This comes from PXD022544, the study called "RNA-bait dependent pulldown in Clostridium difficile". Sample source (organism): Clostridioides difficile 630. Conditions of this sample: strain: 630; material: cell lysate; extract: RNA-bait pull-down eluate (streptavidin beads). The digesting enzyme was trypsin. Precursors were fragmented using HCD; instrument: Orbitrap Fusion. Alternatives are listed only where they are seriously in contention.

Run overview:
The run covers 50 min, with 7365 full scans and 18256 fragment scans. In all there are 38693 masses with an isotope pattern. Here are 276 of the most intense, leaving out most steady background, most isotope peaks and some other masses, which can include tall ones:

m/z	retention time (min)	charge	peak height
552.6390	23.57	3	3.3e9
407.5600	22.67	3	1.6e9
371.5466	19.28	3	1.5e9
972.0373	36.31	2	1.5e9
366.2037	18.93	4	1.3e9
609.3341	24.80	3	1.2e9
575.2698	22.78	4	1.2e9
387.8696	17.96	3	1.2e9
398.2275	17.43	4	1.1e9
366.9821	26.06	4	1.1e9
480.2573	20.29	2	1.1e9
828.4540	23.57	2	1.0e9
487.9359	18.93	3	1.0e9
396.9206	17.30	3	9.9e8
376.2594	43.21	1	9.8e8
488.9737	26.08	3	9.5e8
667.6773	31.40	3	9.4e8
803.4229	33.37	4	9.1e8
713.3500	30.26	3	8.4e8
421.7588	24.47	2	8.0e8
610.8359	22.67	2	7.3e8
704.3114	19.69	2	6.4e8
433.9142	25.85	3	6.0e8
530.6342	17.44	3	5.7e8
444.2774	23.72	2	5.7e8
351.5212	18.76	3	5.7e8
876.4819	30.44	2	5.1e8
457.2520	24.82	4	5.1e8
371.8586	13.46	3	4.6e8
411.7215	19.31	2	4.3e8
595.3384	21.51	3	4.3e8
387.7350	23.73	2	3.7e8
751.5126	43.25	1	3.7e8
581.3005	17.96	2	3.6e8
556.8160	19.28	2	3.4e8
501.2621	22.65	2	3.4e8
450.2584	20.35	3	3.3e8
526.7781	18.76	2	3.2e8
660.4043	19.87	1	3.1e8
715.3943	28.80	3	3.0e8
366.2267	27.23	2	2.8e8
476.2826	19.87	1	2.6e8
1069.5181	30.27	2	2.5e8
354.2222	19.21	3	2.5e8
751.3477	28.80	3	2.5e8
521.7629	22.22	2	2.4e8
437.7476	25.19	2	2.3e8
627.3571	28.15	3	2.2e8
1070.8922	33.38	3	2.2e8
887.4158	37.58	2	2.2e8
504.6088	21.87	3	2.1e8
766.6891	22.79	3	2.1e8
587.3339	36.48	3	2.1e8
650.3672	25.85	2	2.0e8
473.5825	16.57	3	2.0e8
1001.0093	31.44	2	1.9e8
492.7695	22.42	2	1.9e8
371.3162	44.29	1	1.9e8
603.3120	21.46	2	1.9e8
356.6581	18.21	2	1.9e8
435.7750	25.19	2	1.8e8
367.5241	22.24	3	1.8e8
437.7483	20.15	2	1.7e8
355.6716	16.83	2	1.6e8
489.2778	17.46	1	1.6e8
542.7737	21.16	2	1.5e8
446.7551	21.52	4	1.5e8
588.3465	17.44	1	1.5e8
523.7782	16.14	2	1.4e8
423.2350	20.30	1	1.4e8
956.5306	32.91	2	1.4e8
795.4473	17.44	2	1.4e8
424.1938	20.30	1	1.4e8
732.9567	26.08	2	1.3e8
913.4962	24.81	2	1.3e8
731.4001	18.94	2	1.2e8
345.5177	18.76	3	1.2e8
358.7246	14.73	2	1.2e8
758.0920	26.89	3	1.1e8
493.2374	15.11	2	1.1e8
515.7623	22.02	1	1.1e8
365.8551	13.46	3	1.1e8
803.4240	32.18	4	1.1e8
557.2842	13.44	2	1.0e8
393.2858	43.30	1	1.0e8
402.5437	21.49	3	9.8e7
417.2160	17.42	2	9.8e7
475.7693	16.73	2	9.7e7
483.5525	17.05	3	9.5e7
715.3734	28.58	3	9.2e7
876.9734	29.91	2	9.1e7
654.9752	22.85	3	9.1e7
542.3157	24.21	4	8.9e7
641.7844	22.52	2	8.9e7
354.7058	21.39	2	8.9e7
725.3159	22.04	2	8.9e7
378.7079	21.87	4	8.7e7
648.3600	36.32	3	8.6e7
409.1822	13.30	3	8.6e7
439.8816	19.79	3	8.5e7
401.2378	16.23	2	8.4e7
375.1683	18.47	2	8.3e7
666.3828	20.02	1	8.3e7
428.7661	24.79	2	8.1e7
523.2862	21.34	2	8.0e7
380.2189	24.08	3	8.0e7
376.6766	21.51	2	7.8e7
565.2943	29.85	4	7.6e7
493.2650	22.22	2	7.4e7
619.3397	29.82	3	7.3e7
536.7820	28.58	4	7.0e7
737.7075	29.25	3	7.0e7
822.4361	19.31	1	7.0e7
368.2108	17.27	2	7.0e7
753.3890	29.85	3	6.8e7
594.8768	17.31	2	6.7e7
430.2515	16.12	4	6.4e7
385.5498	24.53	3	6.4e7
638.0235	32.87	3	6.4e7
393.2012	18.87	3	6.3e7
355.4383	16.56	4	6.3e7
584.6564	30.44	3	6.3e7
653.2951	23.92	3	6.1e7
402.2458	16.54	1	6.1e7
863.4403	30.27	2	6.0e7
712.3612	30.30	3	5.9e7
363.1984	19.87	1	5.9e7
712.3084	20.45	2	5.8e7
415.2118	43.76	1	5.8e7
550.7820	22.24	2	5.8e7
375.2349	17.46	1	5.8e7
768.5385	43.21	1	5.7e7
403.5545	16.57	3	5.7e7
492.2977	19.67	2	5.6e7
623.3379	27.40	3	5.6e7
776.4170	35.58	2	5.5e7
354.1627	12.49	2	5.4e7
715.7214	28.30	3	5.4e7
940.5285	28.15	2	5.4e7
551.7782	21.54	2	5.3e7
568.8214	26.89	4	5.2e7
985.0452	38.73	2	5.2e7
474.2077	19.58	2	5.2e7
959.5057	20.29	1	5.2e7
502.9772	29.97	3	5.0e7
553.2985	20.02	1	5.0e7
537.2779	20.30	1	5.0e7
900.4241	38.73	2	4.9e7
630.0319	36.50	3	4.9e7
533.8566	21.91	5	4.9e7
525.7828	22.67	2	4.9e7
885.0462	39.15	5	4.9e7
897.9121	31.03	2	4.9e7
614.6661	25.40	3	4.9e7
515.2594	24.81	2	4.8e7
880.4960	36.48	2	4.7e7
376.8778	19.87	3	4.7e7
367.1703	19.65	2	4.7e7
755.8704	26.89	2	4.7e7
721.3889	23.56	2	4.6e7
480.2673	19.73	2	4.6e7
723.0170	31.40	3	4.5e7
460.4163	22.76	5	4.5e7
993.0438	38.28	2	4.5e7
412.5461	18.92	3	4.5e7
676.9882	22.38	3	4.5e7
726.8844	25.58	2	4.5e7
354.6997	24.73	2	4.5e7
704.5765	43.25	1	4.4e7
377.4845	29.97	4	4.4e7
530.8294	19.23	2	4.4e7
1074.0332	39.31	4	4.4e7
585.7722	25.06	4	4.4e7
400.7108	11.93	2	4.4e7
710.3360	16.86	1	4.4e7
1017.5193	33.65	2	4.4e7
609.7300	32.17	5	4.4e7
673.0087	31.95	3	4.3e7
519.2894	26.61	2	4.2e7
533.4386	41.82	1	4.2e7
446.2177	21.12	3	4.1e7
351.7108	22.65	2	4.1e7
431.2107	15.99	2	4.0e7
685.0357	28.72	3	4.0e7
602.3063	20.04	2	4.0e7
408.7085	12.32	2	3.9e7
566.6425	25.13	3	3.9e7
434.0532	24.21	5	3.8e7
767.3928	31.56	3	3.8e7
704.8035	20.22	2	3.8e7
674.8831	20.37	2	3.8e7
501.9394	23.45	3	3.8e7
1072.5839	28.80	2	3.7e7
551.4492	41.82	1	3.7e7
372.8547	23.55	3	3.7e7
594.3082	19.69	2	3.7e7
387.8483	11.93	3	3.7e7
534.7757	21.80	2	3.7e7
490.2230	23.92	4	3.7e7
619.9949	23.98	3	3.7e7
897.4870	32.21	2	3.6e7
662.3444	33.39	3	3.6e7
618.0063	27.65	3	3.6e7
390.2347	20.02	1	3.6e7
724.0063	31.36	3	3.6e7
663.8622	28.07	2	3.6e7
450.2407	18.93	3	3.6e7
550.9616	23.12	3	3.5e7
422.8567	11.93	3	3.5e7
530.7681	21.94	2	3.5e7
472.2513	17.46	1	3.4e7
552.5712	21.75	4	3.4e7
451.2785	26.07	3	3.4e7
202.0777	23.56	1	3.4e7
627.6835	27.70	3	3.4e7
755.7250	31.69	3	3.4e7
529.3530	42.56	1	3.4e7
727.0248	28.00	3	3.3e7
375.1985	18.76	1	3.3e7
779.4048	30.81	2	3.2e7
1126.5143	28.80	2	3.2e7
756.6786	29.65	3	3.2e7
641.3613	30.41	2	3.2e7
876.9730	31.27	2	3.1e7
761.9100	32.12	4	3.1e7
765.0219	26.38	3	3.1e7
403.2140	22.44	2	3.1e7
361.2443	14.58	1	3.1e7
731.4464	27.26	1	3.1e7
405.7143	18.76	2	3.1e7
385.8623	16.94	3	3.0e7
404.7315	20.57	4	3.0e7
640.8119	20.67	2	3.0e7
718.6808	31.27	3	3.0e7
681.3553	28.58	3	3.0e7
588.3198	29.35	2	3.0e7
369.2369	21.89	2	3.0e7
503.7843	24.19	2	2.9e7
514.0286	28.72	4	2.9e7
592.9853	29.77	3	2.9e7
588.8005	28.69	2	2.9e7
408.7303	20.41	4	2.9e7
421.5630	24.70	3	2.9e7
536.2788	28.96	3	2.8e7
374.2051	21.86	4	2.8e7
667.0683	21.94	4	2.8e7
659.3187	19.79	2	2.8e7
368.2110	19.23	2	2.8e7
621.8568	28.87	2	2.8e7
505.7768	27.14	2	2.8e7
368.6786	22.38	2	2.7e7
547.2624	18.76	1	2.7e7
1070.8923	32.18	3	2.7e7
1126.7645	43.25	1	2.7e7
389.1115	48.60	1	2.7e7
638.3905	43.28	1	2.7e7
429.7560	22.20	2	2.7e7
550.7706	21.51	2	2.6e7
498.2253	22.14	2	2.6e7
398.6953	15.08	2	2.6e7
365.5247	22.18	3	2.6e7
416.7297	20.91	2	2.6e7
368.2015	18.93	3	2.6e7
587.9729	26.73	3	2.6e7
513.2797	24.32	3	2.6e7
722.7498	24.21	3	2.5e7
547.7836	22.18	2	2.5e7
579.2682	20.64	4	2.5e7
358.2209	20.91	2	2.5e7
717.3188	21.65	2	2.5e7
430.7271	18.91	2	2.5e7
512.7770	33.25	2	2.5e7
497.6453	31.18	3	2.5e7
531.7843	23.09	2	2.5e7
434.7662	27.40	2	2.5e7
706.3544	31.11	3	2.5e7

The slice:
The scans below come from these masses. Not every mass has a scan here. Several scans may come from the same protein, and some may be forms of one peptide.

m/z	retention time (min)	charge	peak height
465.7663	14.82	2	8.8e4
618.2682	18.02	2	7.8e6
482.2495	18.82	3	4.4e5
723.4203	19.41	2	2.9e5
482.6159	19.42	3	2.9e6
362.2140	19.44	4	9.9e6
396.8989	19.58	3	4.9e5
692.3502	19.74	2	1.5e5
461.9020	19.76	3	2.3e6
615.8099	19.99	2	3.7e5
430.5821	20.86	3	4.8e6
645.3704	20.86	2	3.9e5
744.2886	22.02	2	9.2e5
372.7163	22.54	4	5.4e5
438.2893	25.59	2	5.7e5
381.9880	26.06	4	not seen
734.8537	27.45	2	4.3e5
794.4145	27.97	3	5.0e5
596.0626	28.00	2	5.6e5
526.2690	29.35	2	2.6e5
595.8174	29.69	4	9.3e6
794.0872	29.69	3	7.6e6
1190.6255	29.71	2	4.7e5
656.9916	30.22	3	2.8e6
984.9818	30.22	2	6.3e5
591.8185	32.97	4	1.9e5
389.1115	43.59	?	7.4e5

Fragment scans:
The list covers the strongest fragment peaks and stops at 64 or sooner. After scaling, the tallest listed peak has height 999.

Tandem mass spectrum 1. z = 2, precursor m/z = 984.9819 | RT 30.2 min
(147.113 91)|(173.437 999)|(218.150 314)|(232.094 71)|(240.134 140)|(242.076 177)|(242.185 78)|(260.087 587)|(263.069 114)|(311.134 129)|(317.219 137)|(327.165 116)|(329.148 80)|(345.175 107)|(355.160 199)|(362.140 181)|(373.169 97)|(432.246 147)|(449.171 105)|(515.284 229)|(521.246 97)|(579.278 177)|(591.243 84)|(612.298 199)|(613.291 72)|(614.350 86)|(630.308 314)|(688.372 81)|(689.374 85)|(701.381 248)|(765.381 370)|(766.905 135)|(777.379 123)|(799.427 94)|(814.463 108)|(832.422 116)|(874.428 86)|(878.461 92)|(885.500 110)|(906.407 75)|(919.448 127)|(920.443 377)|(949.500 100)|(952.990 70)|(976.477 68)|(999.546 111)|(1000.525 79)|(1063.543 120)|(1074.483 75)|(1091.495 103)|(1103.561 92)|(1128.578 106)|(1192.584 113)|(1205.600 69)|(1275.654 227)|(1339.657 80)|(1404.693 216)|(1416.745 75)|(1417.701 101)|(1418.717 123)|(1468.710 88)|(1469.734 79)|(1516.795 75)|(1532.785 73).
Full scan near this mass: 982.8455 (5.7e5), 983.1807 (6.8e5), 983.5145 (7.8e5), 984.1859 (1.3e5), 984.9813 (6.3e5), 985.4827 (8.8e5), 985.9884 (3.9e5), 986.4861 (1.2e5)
Fragment ions: 147.113 -> y1, 218.150 -> y2, 317.219 -> y3, 432.246 -> y4, 579.278 -> y5, 765.381 -> y7, 878.461 -> y8, 949.500 -> y9, 1063.543 -> y10, 1192.584 -> y11, 1339.657 -> y12, 1468.710 -> y13, 260.087 -> b3, 373.169 -> b4, 630.308 -> b6, 777.379 -> b7, 906.407 -> b8, 1091.495 -> b10, 515.284 -> y5-CH4SO, 614.350 -> y6-CH4SO, 701.381 -> y7-CH4SO, 814.463 -> y8-CH4SO, 885.500 -> y9-CH4SO, 999.546 -> y10-CH4SO, 1275.654 -> y12-CH4SO, 1404.693 -> y13-CH4SO, 1532.785 -> y14-CH4SO, 242.076 -> b3-H2O, 355.160 -> b4-H2O, 612.298 -> b6-H2O, 613.291 -> b6-NH3, 1074.483 -> b10-NH3, 232.094 -> a3, 345.175 -> a4, 976.477 -> p-NH3 2+, 242.185 -> int IK, 263.069 -> int M(ox)D, 362.140 -> int VM(ox)D, 449.171 -> int SVM(ox)D
Sequences that fit:
* DGSIKEFENAISVM(ox)DVAK | almost certain
From: Threonine--tRNA ligase (thrS, Q189B8)

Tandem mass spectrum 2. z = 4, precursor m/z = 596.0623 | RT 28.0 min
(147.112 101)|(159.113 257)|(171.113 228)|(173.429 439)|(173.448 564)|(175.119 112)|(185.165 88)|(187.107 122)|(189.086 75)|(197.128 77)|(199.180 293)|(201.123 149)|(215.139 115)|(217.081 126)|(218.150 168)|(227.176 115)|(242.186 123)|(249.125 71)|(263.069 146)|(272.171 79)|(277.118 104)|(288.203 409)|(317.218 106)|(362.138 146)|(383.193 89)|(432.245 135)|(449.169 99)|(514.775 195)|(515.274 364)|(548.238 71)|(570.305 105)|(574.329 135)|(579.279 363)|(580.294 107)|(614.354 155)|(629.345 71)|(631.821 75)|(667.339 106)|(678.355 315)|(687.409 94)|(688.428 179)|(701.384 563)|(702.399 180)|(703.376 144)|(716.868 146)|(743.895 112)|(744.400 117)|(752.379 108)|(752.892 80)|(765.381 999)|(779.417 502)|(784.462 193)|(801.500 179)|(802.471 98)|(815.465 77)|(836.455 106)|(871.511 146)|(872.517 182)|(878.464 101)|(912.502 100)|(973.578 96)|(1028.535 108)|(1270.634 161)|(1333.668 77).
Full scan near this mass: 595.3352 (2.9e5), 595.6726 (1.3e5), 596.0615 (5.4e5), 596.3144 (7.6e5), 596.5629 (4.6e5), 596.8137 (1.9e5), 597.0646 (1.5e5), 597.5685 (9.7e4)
Compared with scan 1, this peptide measures about 412.27 Da heavier. The peaks in common include scan 1's y1, y2, y3, y4, y5, y7 and y8.
Fragment ions: 147.112 -> y1, 218.150 -> y2, 317.218 -> y3, 159.113 -> y3 2+, 432.245 -> y4, 579.279 -> y5, 678.355 -> y6, 765.381 -> y7, 383.193 -> y7 2+, 878.464 -> y8, 171.113 -> b2, 784.462 -> b8, 716.868 -> b13 2+, 752.379 -> b14 2+, 201.123 -> y2-NH3, 614.354 -> y6-CH4SO, 701.384 -> y7-CH4SO, 362.138 -> int VM(ox)D, 449.169 -> int SVM(ox)D
Sequences that fit:
* VALKDGSIKEFEN(deam)AISVM(ox)DVAK | highly likely
From: Threonine--tRNA ligase (thrS, Q189B8)

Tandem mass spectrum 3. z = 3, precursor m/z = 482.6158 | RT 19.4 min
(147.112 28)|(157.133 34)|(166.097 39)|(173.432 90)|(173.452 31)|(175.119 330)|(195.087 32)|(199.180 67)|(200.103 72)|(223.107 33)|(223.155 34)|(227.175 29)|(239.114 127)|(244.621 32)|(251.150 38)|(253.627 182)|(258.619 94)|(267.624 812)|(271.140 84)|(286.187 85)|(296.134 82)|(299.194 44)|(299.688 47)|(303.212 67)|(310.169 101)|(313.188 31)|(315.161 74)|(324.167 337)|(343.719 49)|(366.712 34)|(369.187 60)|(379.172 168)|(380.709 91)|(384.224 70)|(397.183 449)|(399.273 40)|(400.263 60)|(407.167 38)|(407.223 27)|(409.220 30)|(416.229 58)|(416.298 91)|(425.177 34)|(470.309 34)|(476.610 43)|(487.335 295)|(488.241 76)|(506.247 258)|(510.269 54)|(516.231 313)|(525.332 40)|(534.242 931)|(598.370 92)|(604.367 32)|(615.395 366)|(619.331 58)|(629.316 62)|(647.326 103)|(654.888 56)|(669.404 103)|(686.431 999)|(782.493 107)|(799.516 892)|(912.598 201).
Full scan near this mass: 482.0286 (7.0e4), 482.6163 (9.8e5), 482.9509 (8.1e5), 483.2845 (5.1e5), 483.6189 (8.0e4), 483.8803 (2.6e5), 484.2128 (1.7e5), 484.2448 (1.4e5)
Fragment ions: 175.119 -> y1, 303.212 -> y2, 416.298 -> y3, 487.335 -> y4, 615.395 -> y5, 686.431 -> y6, 343.719 -> y6 2+, 799.516 -> y7, 400.263 -> y7 2+, 912.598 -> y8, 525.332 -> y9 2+, 604.367 -> y11 2+, 654.888 -> y12 2+, 239.114 -> b2, 397.183 -> b4, 534.242 -> b5, 267.624 -> b5 2+, 647.326 -> b6, 324.167 -> b6 2+, 380.709 -> b7 2+, 416.229 -> b8 2+, 286.187 -> y2-NH3, 399.273 -> y3-NH3, 470.309 -> y4-NH3, 598.370 -> y5-NH3, 299.688 -> y5-NH3 2+, 669.404 -> y6-NH3, 782.493 -> y7-NH3, 379.172 -> b4-H2O, 516.231 -> b5-H2O, 258.619 -> b5-H2O 2+, 629.316 -> b6-H2O, 315.161 -> b6-H2O 2+, 407.223 -> b8-H2O 2+, 369.187 -> a4, 506.247 -> a5, 619.331 -> a6, 476.610 -> p-H2O 3+, 199.180 -> int IL-CO, 200.103 -> int AQ, 223.155 -> int HI-CO, 227.175 -> int IL, 251.150 -> int HI, 271.140 -> int AQA, 296.134 -> int SAH, 313.188 -> int LAQ, 384.224 -> int LAQA, 409.220 -> int SAHI
Sequences that fit:
* HTSAHILAQAIKR | almost certain
From: Threonine--tRNA ligase (thrS, Q189B8)

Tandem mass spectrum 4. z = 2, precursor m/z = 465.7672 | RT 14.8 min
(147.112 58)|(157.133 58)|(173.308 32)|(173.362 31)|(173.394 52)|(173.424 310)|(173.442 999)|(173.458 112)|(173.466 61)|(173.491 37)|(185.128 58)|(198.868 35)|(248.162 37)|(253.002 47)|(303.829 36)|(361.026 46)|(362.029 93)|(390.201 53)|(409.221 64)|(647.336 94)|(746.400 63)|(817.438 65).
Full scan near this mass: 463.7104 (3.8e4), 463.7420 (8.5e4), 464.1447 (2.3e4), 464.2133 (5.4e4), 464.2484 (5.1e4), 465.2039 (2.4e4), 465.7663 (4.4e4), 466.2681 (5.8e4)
Fragment ions: 147.112 -> y1, 390.201 -> y3, 647.336 -> y5, 746.400 -> y6, 817.438 -> y7, 409.221 -> y7 2+, 185.128 -> b2, 157.133 -> a2
Sequences that fit:
* LAVEKNEK | highly likely
From: Single-stranded-DNA-specific exonuclease RecJ (recJ, Q183I1)

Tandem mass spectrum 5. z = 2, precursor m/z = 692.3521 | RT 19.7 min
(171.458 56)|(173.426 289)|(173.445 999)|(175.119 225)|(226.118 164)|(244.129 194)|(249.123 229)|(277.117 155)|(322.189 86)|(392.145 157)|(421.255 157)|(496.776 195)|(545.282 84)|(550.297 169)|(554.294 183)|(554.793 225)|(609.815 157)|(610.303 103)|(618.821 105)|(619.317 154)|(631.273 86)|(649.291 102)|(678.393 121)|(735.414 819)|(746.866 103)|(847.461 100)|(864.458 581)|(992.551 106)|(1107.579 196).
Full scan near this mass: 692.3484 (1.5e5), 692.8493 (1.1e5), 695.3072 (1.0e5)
Fragment ions: 175.119 -> y1, 322.189 -> y2, 421.255 -> y3, 550.297 -> y4, 678.393 -> y5, 735.414 -> y6, 864.458 -> y7, 992.551 -> y8, 496.776 -> y8 2+, 1107.579 -> y9, 554.294 -> y9 2+, 618.821 -> y10 2+, 277.117 -> b2, 392.145 -> b3, 545.282 -> y9-H2O 2+, 609.815 -> y10-H2O 2+, 610.303 -> y10-NH3 2+, 631.273 -> b5-H2O, 249.123 -> a2, 244.129 -> int DK, 554.793 -> y9 2+ isotope, 619.317 -> y10 2+ isotope
Sequences that fit:
* FEDKEGKEVFR | almost certain
From: Threonine--tRNA ligase (thrS, Q189B8)

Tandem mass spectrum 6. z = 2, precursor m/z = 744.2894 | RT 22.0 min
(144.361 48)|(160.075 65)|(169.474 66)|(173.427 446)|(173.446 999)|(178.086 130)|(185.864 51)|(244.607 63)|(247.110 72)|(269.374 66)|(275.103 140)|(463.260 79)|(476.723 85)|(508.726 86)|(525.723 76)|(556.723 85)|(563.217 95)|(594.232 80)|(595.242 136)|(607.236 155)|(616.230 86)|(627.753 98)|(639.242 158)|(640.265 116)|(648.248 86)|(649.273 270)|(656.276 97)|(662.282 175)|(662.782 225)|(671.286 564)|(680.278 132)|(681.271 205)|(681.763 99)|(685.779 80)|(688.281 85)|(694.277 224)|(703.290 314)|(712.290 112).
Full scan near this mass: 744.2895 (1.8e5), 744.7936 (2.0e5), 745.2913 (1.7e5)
Fragment ions: none
Sequences that fit: no confident match

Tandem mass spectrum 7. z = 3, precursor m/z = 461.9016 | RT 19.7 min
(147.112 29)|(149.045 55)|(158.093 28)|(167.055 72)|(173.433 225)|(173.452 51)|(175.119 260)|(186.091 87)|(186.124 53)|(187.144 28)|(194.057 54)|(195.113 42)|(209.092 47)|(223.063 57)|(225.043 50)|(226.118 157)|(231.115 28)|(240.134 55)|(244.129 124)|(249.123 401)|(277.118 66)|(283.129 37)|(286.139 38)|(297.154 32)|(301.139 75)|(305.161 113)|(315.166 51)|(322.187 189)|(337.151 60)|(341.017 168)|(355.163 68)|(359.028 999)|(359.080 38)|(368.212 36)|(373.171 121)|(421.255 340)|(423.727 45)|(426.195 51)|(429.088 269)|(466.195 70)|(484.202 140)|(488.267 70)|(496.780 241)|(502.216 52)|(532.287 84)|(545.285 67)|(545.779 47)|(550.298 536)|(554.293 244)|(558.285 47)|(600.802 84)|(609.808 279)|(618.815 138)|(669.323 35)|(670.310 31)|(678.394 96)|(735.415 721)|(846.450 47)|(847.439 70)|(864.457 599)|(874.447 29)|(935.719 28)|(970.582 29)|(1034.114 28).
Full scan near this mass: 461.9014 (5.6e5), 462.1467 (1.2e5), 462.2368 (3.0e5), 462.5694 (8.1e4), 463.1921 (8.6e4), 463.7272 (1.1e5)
Same neutral mass as scan 5, in a different charge state and at about the same time. Recurring here: that scan's y3, y4, y5, y6, y7, y8 2+, y9 2+ and y10 2+.
Fragment ions: 175.119 -> y1, 322.187 -> y2, 421.255 -> y3, 550.298 -> y4, 678.394 -> y5, 735.415 -> y6, 368.212 -> y6 2+, 864.457 -> y7, 496.780 -> y8 2+, 554.293 -> y9 2+, 618.815 -> y10 2+, 277.118 -> b2, 158.093 -> y1-NH3, 305.161 -> y2-NH3, 532.287 -> y4-H2O, 846.450 -> y7-H2O, 423.727 -> y7-H2O 2+, 488.267 -> y8-NH3 2+, 545.285 -> y9-H2O 2+, 545.779 -> y9-NH3 2+, 609.808 -> y10-H2O 2+, 249.123 -> a2, 186.124 -> int GK, 244.129 -> int DK, 297.154 -> int KEG-H2O, 315.166 -> int KEG, 355.163 -> int EDK-H2O, 373.171 -> int EDK, 502.216 -> int EDKE
Sequences that fit:
* FEDKEGKEVFR | almost certain
From: Threonine--tRNA ligase (thrS, Q189B8)

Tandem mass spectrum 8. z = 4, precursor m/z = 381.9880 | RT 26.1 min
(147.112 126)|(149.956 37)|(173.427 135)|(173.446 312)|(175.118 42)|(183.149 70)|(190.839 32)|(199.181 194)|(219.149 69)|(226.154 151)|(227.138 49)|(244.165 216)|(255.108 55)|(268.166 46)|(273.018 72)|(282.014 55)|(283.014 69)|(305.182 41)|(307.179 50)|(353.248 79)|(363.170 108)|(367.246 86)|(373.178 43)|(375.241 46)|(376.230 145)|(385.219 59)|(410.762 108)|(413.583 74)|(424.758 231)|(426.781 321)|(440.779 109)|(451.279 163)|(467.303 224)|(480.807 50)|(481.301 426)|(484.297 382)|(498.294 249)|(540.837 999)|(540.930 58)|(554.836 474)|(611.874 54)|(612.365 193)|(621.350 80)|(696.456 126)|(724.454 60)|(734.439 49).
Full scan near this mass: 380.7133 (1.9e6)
Fragment ions: none
Sequences that fit: unidentified

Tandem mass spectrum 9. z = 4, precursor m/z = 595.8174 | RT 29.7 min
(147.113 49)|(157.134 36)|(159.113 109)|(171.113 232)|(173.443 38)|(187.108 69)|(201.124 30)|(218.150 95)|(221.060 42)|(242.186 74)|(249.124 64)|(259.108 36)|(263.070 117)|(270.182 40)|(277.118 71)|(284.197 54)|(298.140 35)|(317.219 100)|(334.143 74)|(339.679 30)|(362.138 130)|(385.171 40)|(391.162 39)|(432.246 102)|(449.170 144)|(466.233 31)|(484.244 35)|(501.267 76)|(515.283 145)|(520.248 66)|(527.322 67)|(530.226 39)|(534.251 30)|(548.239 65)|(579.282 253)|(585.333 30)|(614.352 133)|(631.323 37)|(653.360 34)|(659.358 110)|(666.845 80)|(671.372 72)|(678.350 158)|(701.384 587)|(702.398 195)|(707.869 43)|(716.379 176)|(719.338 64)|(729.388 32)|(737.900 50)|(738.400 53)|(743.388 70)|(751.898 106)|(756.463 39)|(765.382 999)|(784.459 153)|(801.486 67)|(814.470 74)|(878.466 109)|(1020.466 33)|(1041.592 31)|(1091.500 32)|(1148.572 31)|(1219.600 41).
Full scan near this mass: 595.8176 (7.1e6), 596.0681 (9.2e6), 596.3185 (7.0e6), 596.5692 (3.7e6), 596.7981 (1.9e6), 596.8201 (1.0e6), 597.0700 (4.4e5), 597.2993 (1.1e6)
Compared with scan 2, this peptide measures about 0.98 Da lighter. Recurring here: that scan's y2, y3, y3 2+, y4, y5, y6, y7 and y8. Moved by the same mass, divided by the ion's charge: that scan's b13 2+ to 716.379, b14 2+ to 751.898.
Fragment ions: 147.113 -> y1, 218.150 -> y2, 317.219 -> y3, 159.113 -> y3 2+, 432.246 -> y4, 579.282 -> y5, 678.350 -> y6, 339.679 -> y6 2+, 765.382 -> y7, 878.466 -> y8, 171.113 -> b2, 284.197 -> b3, 527.322 -> b5, 671.372 -> b7, 784.459 -> b8, 1041.592 -> b10, 659.358 -> b12 2+, 716.379 -> b13 2+, 751.898 -> b14 2+, 201.124 -> y2-NH3, 515.283 -> y5-CH4SO, 614.352 -> y6-CH4SO, 701.384 -> y7-CH4SO, 814.470 -> y8-CH4SO, 653.360 -> b7-H2O, 707.869 -> b13-NH3 2+, 743.388 -> b14-NH3 2+, 756.463 -> a8, 187.108 -> int SV, 242.186 -> int LK, 249.124 -> int EF-CO, 259.108 -> int EF-H2O, 263.070 -> int M(ox)D, 277.118 -> int EF, 334.143 -> int SVM(ox), 362.138 -> int VM(ox)D, 391.162 -> int FEN, 449.170 -> int SVM(ox)D
Sequences that fit:
* VALKDGSIKEFENAISVM(ox)DVAK | almost certain
From: Threonine--tRNA ligase (thrS, Q189B8)

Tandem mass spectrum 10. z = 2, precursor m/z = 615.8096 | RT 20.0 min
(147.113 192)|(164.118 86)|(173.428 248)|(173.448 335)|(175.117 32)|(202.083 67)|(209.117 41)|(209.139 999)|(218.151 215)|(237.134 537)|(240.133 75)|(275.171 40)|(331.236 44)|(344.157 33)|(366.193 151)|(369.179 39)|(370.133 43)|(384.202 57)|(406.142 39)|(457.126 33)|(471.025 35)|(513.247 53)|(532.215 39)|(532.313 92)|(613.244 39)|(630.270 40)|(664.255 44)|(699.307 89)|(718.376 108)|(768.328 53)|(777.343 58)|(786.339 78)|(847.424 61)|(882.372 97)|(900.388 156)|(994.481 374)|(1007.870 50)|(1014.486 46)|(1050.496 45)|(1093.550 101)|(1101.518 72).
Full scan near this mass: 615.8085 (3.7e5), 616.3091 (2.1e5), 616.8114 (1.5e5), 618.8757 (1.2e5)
Fragment ions: 147.113 -> y1, 218.151 -> y2, 331.236 -> y3, 532.313 -> y5, 718.376 -> y7, 847.424 -> y8, 994.481 -> y9, 1093.550 -> y10, 237.134 -> b2, 384.202 -> b3, 513.247 -> b4, 699.307 -> b6, 786.339 -> b7, 900.388 -> b8, 366.193 -> b3-H2O, 768.328 -> b7-H2O, 882.372 -> b8-H2O, 209.139 -> a2, 202.083 -> int SN
Sequences that fit:
* HVFEGESNIAK | almost certain
From: ABC-type transport system, oligopeptide-family solute-binding protein (appA, Q183A6)

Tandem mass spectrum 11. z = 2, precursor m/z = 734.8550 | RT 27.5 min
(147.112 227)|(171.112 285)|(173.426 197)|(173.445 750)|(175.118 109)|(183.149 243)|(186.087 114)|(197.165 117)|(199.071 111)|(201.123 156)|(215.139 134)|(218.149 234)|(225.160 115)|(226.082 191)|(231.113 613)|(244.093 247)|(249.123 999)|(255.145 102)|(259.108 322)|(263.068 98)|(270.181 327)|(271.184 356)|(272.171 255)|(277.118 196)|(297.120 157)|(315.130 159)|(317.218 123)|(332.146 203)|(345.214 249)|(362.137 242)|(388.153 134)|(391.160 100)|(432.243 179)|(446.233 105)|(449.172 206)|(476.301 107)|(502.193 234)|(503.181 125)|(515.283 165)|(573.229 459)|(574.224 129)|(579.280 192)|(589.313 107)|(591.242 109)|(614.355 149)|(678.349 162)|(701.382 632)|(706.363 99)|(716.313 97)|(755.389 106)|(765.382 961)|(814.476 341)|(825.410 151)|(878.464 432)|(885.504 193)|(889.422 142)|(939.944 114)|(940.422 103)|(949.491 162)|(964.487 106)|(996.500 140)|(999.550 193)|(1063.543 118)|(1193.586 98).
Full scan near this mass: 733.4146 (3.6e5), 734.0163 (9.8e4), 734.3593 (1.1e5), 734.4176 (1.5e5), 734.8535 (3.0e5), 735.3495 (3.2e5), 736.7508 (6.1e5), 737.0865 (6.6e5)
Relative to scan 1, this peptide measures about 500.25 Da lighter. The peaks in common include scan 1's y1, y2, y3, y4, y5, y7, y8 and y10. Shifted by that mass: scan 1's b7 to 277.118 (b2 here), b10 to 591.242 (b5 here).
Fragment ions: 147.112 -> y1, 218.149 -> y2, 317.218 -> y3, 432.243 -> y4, 579.280 -> y5, 678.349 -> y6, 765.382 -> y7, 878.464 -> y8, 1063.543 -> y10, 277.118 -> b2, 591.242 -> b5, 201.123 -> y2-NH3, 515.283 -> y5-CH4SO, 701.382 -> y7-CH4SO, 885.504 -> y9-CH4SO, 999.550 -> y10-CH4SO, 259.108 -> b2-H2O, 388.153 -> b3-H2O, 502.193 -> b4-H2O, 503.181 -> b4-NH3, 573.229 -> b5-H2O, 249.123 -> a2, 297.120 -> int ENA-H2O, 315.130 -> int ENA, 362.137 -> int VM(ox)D, 391.160 -> int FEN, 449.172 -> int SVM(ox)D
Sequences that fit:
* EFENAISVM(ox)DVAK | almost certain
From: Threonine--tRNA ligase (thrS, Q189B8)

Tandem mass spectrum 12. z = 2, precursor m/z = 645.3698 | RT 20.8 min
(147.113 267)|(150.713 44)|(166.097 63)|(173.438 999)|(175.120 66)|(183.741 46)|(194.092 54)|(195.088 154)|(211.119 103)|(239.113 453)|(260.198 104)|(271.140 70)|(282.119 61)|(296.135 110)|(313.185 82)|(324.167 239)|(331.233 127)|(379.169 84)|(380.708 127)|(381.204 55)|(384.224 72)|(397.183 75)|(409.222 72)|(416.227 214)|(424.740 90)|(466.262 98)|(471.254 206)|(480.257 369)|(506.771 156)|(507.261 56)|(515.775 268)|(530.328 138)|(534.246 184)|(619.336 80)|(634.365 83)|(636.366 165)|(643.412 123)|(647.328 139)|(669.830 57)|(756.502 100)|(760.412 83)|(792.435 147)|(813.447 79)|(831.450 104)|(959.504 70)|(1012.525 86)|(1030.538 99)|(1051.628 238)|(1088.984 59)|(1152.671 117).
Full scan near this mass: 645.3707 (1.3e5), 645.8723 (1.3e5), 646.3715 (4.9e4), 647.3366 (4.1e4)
Relative to scan 3, this peptide measures about 156.10 Da lighter. Shared peaks include that scan's b2, b4, b5, b6, b6 2+, b7 2+ and b8 2+. Moved by the same mass: scan 3's y2 to 147.113 (y1 here), y3 to 260.198 (y2 here), y4 to 331.233 (y3 here), y6 to 530.328 (y5 here), y7 to 643.412 (y6 here).
Fragment ions: 147.113 -> y1, 260.198 -> y2, 331.233 -> y3, 530.328 -> y5, 643.412 -> y6, 756.502 -> y7, 1051.628 -> y10, 1152.671 -> y11, 239.113 -> b2, 397.183 -> b4, 534.246 -> b5, 647.328 -> b6, 324.167 -> b6 2+, 760.412 -> b7, 380.708 -> b7 2+, 831.450 -> b8, 416.227 -> b8 2+, 959.504 -> b9, 480.257 -> b9 2+, 1030.538 -> b10, 515.775 -> b10 2+, 379.169 -> b4-H2O, 813.447 -> b8-H2O, 471.254 -> b9-H2O 2+, 1012.525 -> b10-H2O, 506.771 -> b10-H2O 2+, 507.261 -> b10-NH3 2+, 211.119 -> a2, 619.336 -> a6, 636.366 -> p-H2O 2+, 271.140 -> int AQA, 296.135 -> int SAH, 313.185 -> int LAQ, 384.224 -> int LAQA, 409.222 -> int SAHI
Sequences that fit:
* HTSAHILAQAIK | almost certain
From: Threonine--tRNA ligase (thrS, Q189B8)

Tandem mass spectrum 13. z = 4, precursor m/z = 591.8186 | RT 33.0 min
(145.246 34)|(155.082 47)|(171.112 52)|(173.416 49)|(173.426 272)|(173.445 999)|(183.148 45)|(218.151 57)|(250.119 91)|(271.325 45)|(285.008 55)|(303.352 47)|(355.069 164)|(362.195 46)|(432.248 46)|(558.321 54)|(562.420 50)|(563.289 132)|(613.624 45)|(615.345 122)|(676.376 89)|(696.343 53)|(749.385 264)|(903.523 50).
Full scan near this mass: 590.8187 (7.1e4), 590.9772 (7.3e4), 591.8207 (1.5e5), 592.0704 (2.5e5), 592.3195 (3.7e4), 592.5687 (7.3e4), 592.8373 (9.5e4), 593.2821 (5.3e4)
Compared with scan 9, this peptide measures about 16.00 Da lighter. The peaks in common include scan 9's b2, y2 and y4. Shifted by that mass: that scan's y5 to 563.289, y7 to 749.385.
Fragment ions: 218.151 -> y2, 432.248 -> y4, 563.289 -> y5, 749.385 -> y7, 171.112 -> b2
Sequences that fit:
* VALKDGSIKEFENAISVMDVAK | about even
From: Threonine--tRNA ligase (thrS, Q189B8), if the peptide is right

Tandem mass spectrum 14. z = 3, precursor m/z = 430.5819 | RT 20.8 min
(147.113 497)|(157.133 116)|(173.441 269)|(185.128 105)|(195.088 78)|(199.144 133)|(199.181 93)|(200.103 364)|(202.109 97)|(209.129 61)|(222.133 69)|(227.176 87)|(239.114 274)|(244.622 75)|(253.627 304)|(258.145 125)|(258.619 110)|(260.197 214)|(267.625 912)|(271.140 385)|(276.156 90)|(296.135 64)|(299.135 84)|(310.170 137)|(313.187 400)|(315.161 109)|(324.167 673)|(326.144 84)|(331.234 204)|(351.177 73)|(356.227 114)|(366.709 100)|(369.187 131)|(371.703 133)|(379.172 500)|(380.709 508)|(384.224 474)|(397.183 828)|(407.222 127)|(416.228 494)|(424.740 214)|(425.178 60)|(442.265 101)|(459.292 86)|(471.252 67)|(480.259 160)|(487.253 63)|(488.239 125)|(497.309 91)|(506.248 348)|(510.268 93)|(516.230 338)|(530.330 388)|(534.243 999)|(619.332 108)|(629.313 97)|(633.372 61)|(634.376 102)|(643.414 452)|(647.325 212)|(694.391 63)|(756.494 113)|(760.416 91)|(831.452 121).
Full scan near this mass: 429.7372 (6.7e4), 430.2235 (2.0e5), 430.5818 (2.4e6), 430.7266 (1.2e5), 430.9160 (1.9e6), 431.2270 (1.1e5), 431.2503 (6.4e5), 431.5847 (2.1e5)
The same neutral mass as scan 12, in a different charge state and at about the same time. The peaks in common include that scan's b8 2+, b9 2+, y1, y2, y3, y5, y6 and y7.
Fragment ions: 147.113 -> y1, 260.197 -> y2, 331.234 -> y3, 459.292 -> y4, 530.330 -> y5, 643.414 -> y6, 756.494 -> y7, 239.114 -> b2, 326.144 -> b3, 397.183 -> b4, 534.243 -> b5, 267.625 -> b5 2+, 647.325 -> b6, 324.167 -> b6 2+, 760.416 -> b7, 380.709 -> b7 2+, 831.452 -> b8, 416.228 -> b8 2+, 480.259 -> b9 2+, 442.265 -> y4-NH3, 379.172 -> b4-H2O, 516.230 -> b5-H2O, 258.619 -> b5-H2O 2+, 629.313 -> b6-H2O, 315.161 -> b6-H2O 2+, 371.703 -> b7-H2O 2+, 407.222 -> b8-H2O 2+, 471.252 -> b9-H2O 2+, 369.187 -> a4, 506.248 -> a5, 619.332 -> a6, 157.133 -> int LA-CO, 185.128 -> int LA, 199.181 -> int IL-CO, 200.103 -> int AQ, 227.176 -> int IL, 271.140 -> int AQA, 296.135 -> int SAH, 313.187 -> int LAQ, 384.224 -> int LAQA
Sequences that fit:
* HTSAHILAQAIK | almost certain
From: Threonine--tRNA ligase (thrS, Q189B8)

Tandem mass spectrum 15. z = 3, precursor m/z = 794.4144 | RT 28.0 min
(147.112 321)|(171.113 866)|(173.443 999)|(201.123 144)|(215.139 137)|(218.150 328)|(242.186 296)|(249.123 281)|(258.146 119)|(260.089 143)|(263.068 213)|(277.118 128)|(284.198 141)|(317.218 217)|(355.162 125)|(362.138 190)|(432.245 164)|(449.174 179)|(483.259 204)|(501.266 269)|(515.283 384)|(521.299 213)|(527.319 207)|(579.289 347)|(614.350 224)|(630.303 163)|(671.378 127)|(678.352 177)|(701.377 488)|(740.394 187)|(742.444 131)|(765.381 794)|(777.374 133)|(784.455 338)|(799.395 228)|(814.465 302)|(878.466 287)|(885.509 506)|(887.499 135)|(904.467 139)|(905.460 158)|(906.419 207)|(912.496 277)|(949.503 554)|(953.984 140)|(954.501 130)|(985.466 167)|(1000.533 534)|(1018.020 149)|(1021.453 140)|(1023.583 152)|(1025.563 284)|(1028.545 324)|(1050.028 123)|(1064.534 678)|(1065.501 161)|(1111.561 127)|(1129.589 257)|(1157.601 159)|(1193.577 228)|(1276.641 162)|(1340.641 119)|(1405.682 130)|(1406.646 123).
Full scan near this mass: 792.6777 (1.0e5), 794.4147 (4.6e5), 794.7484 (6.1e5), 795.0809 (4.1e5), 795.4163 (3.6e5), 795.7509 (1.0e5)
The same neutral mass as scan 2, in a different charge state and at about the same time. Recurring here: scan 2's y1, y2, y3, y4, y5, y6, y7 and y8.
Fragment ions: 147.112 -> y1, 218.150 -> y2, 317.218 -> y3, 432.245 -> y4, 579.289 -> y5, 678.352 -> y6, 765.381 -> y7, 878.466 -> y8, 949.503 -> y9, 1064.534 -> y10, 1193.577 -> y11, 1340.641 -> y12, 799.395 -> y14 2+, 985.466 -> y18 2+, 171.113 -> b2, 284.198 -> b3, 527.319 -> b5, 671.378 -> b7, 784.455 -> b8, 521.299 -> b10 2+, 201.123 -> y2-NH3, 515.283 -> y5-CH4SO, 614.350 -> y6-CH4SO, 814.465 -> y8-CH4SO, 885.509 -> y9-CH4SO, 1000.533 -> y10-CH4SO, 1276.641 -> y12-CH4SO, 1405.682 -> y13-CH4SO, 1023.583 -> b10-H2O, 242.186 -> int LK, 249.123 -> int EF-CO, 258.146 -> int KE, 260.089 -> int DGS, 263.068 -> int M(ox)D, 277.118 -> int EF, 362.138 -> int VM(ox)D, 449.174 -> int SVM(ox)D
Sequences that fit:
* VALKDGSIKEFEN(deam)AISVM(ox)DVAK | almost certain
From: Threonine--tRNA ligase (thrS, Q189B8)

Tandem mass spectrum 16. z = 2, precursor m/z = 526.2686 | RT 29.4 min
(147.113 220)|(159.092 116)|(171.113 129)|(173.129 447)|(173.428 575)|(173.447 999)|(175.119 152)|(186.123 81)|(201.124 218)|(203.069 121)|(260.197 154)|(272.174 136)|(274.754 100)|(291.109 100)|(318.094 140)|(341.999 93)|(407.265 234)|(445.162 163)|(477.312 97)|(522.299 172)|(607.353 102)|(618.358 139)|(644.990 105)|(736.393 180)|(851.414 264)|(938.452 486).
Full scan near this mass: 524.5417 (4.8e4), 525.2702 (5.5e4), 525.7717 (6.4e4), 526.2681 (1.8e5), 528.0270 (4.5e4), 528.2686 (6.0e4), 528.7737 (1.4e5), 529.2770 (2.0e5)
Fragment ions: 147.113 -> y1, 260.197 -> y2, 407.265 -> y3, 522.299 -> y4, 736.393 -> y6, 851.414 -> y7, 938.452 -> y8, 201.124 -> b2, 173.129 -> a2, 318.094 -> int SDD
Sequences that fit:
* LSDDVDFLK | almost certain
From: Farnesyl diphosphate synthase (ispA, Q18B64)

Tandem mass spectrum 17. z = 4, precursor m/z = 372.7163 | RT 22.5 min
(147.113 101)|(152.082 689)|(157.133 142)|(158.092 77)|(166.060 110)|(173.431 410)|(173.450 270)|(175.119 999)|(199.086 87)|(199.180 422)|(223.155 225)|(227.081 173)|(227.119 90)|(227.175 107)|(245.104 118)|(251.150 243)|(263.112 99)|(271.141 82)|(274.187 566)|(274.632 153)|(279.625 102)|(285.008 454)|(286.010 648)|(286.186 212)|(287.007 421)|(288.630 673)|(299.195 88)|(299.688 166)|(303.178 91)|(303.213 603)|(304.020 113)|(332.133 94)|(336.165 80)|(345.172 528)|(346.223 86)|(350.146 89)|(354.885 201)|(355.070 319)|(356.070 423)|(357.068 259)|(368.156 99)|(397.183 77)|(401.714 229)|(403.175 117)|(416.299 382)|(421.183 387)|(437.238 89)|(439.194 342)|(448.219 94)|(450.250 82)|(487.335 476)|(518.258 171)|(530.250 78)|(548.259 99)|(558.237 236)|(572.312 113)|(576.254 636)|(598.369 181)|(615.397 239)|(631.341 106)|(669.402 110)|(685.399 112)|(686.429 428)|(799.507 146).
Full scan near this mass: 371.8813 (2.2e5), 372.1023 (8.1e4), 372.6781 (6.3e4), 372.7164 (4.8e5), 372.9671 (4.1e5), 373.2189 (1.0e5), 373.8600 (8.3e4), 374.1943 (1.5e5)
Compared with scan 3, the neutral mass is about 42.01 Da heavier. The peaks in common include scan 3's y1, y2, y3, y4, y5, y6 and y7. Shifted by that mass, divided by the ion's charge: scan 3's b4 to 439.194, b5 to 576.254, b5 2+ to 288.630, b6 2+ to 345.172, b7 2+ to 401.714.
Fragment ions: 175.119 -> y1, 303.213 -> y2, 416.299 -> y3, 487.335 -> y4, 615.397 -> y5, 686.429 -> y6, 799.507 -> y7, 368.156 -> b3, 439.194 -> b4, 576.254 -> b5, 288.630 -> b5 2+, 345.172 -> b6 2+, 401.714 -> b7 2+, 437.238 -> b8 2+, 158.092 -> y1-NH3, 286.186 -> y2-NH3, 598.369 -> y5-NH3, 299.688 -> y5-NH3 2+, 669.402 -> y6-NH3, 263.112 -> b2-H2O, 350.146 -> b3-H2O, 421.183 -> b4-H2O, 558.237 -> b5-H2O, 279.625 -> b5-H2O 2+, 336.165 -> b6-H2O 2+, 152.082 -> a1, 548.259 -> a5, 199.180 -> int IL-CO, 223.155 -> int HI-CO, 227.175 -> int IL, 251.150 -> int HI, 271.141 -> int AQA, 397.183 -> int TSAH
Sequences that fit:
* (ac)-HTSAHILAQAIKR | highly likely
From: Threonine--tRNA ligase (thrS, Q189B8)

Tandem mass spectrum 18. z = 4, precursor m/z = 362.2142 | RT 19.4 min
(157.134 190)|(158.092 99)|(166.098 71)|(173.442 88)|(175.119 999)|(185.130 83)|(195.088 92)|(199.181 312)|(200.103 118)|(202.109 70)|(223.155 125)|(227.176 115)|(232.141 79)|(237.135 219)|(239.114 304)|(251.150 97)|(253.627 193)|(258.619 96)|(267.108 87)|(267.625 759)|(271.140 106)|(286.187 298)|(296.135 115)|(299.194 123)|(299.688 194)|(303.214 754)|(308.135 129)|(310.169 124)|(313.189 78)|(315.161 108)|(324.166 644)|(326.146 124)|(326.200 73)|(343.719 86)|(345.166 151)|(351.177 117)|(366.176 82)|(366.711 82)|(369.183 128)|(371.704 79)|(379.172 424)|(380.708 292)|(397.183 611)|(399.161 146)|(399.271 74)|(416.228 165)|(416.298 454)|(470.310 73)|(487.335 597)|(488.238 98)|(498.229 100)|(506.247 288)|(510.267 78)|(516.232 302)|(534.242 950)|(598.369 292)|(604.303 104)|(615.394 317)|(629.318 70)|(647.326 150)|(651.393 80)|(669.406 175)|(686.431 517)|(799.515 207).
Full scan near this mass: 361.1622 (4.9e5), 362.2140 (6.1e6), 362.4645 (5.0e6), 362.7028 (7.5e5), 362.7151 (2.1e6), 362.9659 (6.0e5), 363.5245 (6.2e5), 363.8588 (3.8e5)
Same neutral mass as scan 3, at another charge and at about the same time. The peaks in common include scan 3's y1, y2, y3, y4, y5, y6, y6 2+ and y7.
Fragment ions: 175.119 -> y1, 303.214 -> y2, 416.298 -> y3, 487.335 -> y4, 615.394 -> y5, 686.431 -> y6, 343.719 -> y6 2+, 799.515 -> y7, 239.114 -> b2, 326.146 -> b3, 397.183 -> b4, 534.242 -> b5, 267.625 -> b5 2+, 647.326 -> b6, 324.166 -> b6 2+, 380.708 -> b7 2+, 416.228 -> b8 2+, 158.092 -> y1-NH3, 286.187 -> y2-NH3, 399.271 -> y3-NH3, 470.310 -> y4-NH3, 598.369 -> y5-NH3, 299.688 -> y5-NH3 2+, 669.406 -> y6-NH3, 308.135 -> b3-H2O, 379.172 -> b4-H2O, 516.232 -> b5-H2O, 258.619 -> b5-H2O 2+, 629.318 -> b6-H2O, 315.161 -> b6-H2O 2+, 371.704 -> b7-H2O 2+, 506.247 -> a5, 157.134 -> int LA-CO, 185.130 -> int LA, 199.181 -> int IL-CO, 200.103 -> int AQ, 223.155 -> int HI-CO, 227.176 -> int IL, 251.150 -> int HI, 271.140 -> int AQA, 296.135 -> int SAH, 313.189 -> int LAQ
Sequences that fit:
* HTSAHILAQAIKR | almost certain
From: Threonine--tRNA ligase (thrS, Q189B8)

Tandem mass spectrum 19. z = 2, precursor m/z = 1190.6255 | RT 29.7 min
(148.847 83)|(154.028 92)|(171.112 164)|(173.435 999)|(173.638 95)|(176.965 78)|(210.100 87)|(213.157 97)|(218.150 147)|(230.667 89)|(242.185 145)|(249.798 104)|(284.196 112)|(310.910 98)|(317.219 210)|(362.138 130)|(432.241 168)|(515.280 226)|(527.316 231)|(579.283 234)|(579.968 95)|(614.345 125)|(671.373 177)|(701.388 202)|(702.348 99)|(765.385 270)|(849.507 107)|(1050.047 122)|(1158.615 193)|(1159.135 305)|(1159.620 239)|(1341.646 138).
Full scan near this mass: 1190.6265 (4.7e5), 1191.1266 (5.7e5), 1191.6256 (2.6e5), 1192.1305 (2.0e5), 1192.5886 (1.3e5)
Same neutral mass as scan 9, in a different charge state and at about the same time. The peaks in common include that scan's b3, b5, b7, y2, y3, y4, y5 and y7.
Fragment ions: 218.150 -> y2, 317.219 -> y3, 432.241 -> y4, 579.283 -> y5, 765.385 -> y7, 171.112 -> b2, 284.196 -> b3, 527.316 -> b5, 671.373 -> b7, 515.280 -> y5-CH4SO, 362.138 -> int VM(ox)D
Sequences that fit:
* VALKDGSIKEFENAISVM(ox)DVAK | highly likely
From: Threonine--tRNA ligase (thrS, Q189B8)

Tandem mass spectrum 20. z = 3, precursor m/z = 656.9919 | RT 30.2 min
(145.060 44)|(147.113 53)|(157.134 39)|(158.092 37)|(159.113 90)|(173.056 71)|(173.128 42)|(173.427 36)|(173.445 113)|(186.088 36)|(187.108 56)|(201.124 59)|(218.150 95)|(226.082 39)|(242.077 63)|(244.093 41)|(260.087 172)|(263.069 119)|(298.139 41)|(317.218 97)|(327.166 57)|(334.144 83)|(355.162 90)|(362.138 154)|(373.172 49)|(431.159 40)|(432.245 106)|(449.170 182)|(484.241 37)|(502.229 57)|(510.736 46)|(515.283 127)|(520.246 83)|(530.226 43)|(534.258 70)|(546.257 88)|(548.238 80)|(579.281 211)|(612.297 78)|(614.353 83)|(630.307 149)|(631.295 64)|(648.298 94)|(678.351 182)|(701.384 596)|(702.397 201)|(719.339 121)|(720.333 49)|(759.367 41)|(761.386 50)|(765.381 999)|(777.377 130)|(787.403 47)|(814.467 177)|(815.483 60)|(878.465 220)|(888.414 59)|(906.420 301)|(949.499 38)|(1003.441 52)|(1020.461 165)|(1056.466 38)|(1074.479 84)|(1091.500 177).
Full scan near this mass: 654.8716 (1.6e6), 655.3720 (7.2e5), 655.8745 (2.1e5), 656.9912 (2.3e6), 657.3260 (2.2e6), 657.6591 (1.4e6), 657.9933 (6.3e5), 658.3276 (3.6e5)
Same neutral mass as scan 1, at another charge and at about the same time. Recurring here: scan 1's y1, y2, y3, y4, y5, y7, y8 and y9.
Fragment ions: 147.113 -> y1, 218.150 -> y2, 317.218 -> y3, 159.113 -> y3 2+, 432.245 -> y4, 579.281 -> y5, 678.351 -> y6, 765.381 -> y7, 878.465 -> y8, 949.499 -> y9, 173.056 -> b2, 260.087 -> b3, 373.172 -> b4, 630.307 -> b6, 777.377 -> b7, 906.420 -> b8, 1020.461 -> b9, 510.736 -> b9 2+, 1091.500 -> b10, 546.257 -> b10 2+, 201.124 -> y2-NH3, 515.283 -> y5-CH4SO, 614.353 -> y6-CH4SO, 701.384 -> y7-CH4SO, 814.467 -> y8-CH4SO, 242.077 -> b3-H2O, 355.162 -> b4-H2O, 484.241 -> b5-NH3, 612.297 -> b6-H2O, 759.367 -> b7-H2O, 888.414 -> b8-H2O, 1003.441 -> b9-NH3, 1074.479 -> b10-NH3, 145.060 -> a2, 158.092 -> int NA-CO, 186.088 -> int NA, 187.108 -> int SV, 226.082 -> int EN-H2O, 244.093 -> int EN, 263.069 -> int M(ox)D, 334.144 -> int SVM(ox), 362.138 -> int VM(ox)D, 449.170 -> int SVM(ox)D, 534.258 -> int KEFE
Sequences that fit:
* DGSIKEFENAISVM(ox)DVAK | almost certain
From: Threonine--tRNA ligase (thrS, Q189B8)

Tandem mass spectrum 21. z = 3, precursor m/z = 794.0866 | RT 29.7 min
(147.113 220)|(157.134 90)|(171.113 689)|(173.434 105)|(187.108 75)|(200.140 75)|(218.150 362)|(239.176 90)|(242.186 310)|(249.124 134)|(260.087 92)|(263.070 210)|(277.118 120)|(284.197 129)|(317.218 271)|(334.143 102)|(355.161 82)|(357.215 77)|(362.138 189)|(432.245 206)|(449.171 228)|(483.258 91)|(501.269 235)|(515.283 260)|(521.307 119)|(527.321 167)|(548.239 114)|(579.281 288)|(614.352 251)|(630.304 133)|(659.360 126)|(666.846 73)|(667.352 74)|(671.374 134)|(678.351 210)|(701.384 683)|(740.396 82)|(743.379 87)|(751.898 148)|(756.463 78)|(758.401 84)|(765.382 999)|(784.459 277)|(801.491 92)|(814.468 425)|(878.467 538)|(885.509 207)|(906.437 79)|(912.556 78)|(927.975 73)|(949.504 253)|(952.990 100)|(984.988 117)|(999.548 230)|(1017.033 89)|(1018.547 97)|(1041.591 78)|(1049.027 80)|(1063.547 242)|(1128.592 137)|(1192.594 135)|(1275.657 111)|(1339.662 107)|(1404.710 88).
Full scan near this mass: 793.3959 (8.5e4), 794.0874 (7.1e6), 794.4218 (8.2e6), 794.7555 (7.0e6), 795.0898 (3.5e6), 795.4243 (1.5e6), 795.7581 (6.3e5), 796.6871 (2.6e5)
The same neutral mass as scan 19, in a different charge state and at about the same time. Shared peaks include that scan's b3, b5, b7, y2, y3, y4, y5 and y7.
Fragment ions: 147.113 -> y1, 218.150 -> y2, 317.218 -> y3, 432.245 -> y4, 579.281 -> y5, 678.351 -> y6, 765.382 -> y7, 878.467 -> y8, 949.504 -> y9, 1063.547 -> y10, 1192.594 -> y11, 1339.662 -> y12, 984.988 -> y18 2+, 1049.027 -> y19 2+, 171.113 -> b2, 284.197 -> b3, 527.321 -> b5, 671.374 -> b7, 784.459 -> b8, 912.556 -> b9, 1041.591 -> b10, 521.307 -> b10 2+, 659.360 -> b12 2+, 751.898 -> b14 2+, 200.140 -> y2-H2O, 515.283 -> y5-CH4SO, 614.352 -> y6-CH4SO, 701.384 -> y7-CH4SO, 814.468 -> y8-CH4SO, 885.509 -> y9-CH4SO, 999.548 -> y10-CH4SO, 1128.592 -> y11-CH4SO, 1275.657 -> y12-CH4SO, 1404.710 -> y13-CH4SO, 952.990 -> y18-CH4SO 2+, 1017.033 -> y19-CH4SO 2+, 743.379 -> b14-NH3 2+, 756.463 -> a8, 187.108 -> int SV, 242.186 -> int LK, 249.124 -> int EF-CO, 260.087 -> int DGS, 263.070 -> int M(ox)D, 277.118 -> int EF, 334.143 -> int SVM(ox), 357.215 -> int LKD, 362.138 -> int VM(ox)D, 449.171 -> int SVM(ox)D
Sequences that fit:
* VALKDGSIKEFENAISVM(ox)DVAK | almost certain
From: Threonine--tRNA ligase (thrS, Q189B8)

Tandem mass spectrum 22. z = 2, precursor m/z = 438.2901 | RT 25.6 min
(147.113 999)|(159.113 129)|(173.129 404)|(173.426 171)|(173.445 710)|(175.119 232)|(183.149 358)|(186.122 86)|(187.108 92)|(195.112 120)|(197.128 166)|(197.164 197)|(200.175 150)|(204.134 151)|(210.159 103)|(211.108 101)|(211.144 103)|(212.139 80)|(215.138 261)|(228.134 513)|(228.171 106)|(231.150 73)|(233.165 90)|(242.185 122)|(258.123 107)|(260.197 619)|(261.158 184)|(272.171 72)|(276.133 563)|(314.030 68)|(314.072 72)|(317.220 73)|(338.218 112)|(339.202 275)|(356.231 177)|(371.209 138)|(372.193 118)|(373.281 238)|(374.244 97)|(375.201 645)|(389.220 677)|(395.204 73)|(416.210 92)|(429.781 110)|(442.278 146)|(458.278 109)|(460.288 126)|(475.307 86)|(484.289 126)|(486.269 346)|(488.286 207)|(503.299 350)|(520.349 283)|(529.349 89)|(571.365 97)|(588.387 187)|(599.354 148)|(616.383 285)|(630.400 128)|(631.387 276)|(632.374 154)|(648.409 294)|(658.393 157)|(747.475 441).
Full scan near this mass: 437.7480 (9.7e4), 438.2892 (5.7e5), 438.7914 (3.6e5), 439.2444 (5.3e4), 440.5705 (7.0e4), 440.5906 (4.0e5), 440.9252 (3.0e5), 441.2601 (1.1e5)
Fragment ions: 147.113 -> y1, 260.197 -> y2, 373.281 -> y3, 520.349 -> y4, 648.409 -> y5, 747.475 -> y6, 374.244 -> y6 2+, 228.171 -> b2, 356.231 -> b3, 503.299 -> b4, 616.383 -> b5, 242.185 -> y2-H2O, 631.387 -> y5-NH3, 210.159 -> b2-H2O, 211.144 -> b2-NH3, 338.218 -> b3-H2O, 339.202 -> b3-NH3, 486.269 -> b4-NH3, 599.354 -> b5-NH3, 200.175 -> a2, 475.307 -> a4, 588.387 -> a5, 429.781 -> p-NH3 2+, 375.201 -> int VQF, 389.220 -> int QFL, 488.286 -> int VQFL
Sequences that fit:
* KVQFLLK | highly likely
From: Single-stranded-DNA-specific exonuclease RecJ (recJ, Q183I1)

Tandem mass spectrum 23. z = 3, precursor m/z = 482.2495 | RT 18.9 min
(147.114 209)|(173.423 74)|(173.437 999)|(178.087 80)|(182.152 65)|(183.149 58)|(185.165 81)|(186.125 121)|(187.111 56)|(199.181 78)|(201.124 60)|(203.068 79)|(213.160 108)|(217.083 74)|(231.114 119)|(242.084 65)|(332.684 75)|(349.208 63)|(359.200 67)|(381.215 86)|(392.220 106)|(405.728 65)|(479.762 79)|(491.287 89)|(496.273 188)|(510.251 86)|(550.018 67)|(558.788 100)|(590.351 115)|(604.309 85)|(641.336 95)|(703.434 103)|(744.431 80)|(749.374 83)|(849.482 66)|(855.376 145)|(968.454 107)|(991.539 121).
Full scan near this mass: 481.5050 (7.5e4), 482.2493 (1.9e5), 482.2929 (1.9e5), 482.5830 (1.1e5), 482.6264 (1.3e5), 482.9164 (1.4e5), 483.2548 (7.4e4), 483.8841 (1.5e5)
Fragment ions: 147.114 -> y1, 381.215 -> y3, 510.251 -> y4, 855.376 -> y7, 968.454 -> y8, 641.336 -> y11 2+
Sequences that fit:
* YKGKIEESEFSK | highly likely
From: Single-stranded-DNA-specific exonuclease RecJ (recJ, Q183I1)

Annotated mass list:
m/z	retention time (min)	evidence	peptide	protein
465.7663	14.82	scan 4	LAVEKNEK	recJ
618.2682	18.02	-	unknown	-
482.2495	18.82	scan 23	YKGKIEESEFSK	recJ
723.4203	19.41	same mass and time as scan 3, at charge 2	HTSAHILAQAIKR	thrS
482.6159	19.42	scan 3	HTSAHILAQAIKR	thrS
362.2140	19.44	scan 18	HTSAHILAQAIKR	thrS
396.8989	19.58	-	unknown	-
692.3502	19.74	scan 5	FEDKEGKEVFR	thrS
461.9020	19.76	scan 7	FEDKEGKEVFR	thrS
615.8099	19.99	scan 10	HVFEGESNIAK	appA
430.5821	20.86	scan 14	HTSAHILAQAIK	thrS
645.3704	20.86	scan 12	HTSAHILAQAIK	thrS
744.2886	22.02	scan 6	unknown	-
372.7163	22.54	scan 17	(ac)-HTSAHILAQAIKR	thrS
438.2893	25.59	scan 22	KVQFLLK	recJ
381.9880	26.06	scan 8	unknown	-
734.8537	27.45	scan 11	EFENAISVM(ox)DVAK	thrS
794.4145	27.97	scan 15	VALKDGSIKEFEN(deam)AISVM(ox)DVAK	thrS
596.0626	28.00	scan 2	VALKDGSIKEFEN(deam)AISVM(ox)DVAK	thrS
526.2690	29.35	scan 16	LSDDVDFLK	ispA
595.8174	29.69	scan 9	VALKDGSIKEFENAISVM(ox)DVAK	thrS
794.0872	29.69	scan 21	VALKDGSIKEFENAISVM(ox)DVAK	thrS
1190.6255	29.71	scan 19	VALKDGSIKEFENAISVM(ox)DVAK	thrS
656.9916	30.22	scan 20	DGSIKEFENAISVM(ox)DVAK	thrS
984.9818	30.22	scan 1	DGSIKEFENAISVM(ox)DVAK	thrS
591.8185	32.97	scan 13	VALKDGSIKEFENAISVMDVAK (uncertain)	thrS, if the peptide is right
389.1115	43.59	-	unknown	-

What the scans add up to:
- Scans 1, 2, 3, 5, 7, 9, 11, 12, 14, 15, 17, 18, 19, 20 and 21: 6 peptides of Threonine--tRNA ligase (thrS, Q189B8). These scans cover residues 4-25 and 62-85 of its 639 residues. Scan 13 may belong here too.
- Scans 4, 22 and 23: 3 peptides of Single-stranded-DNA-specific exonuclease RecJ (recJ, Q183I1). These scans cover residues 8-19, 71-78 and 552-558 of its 816 residues.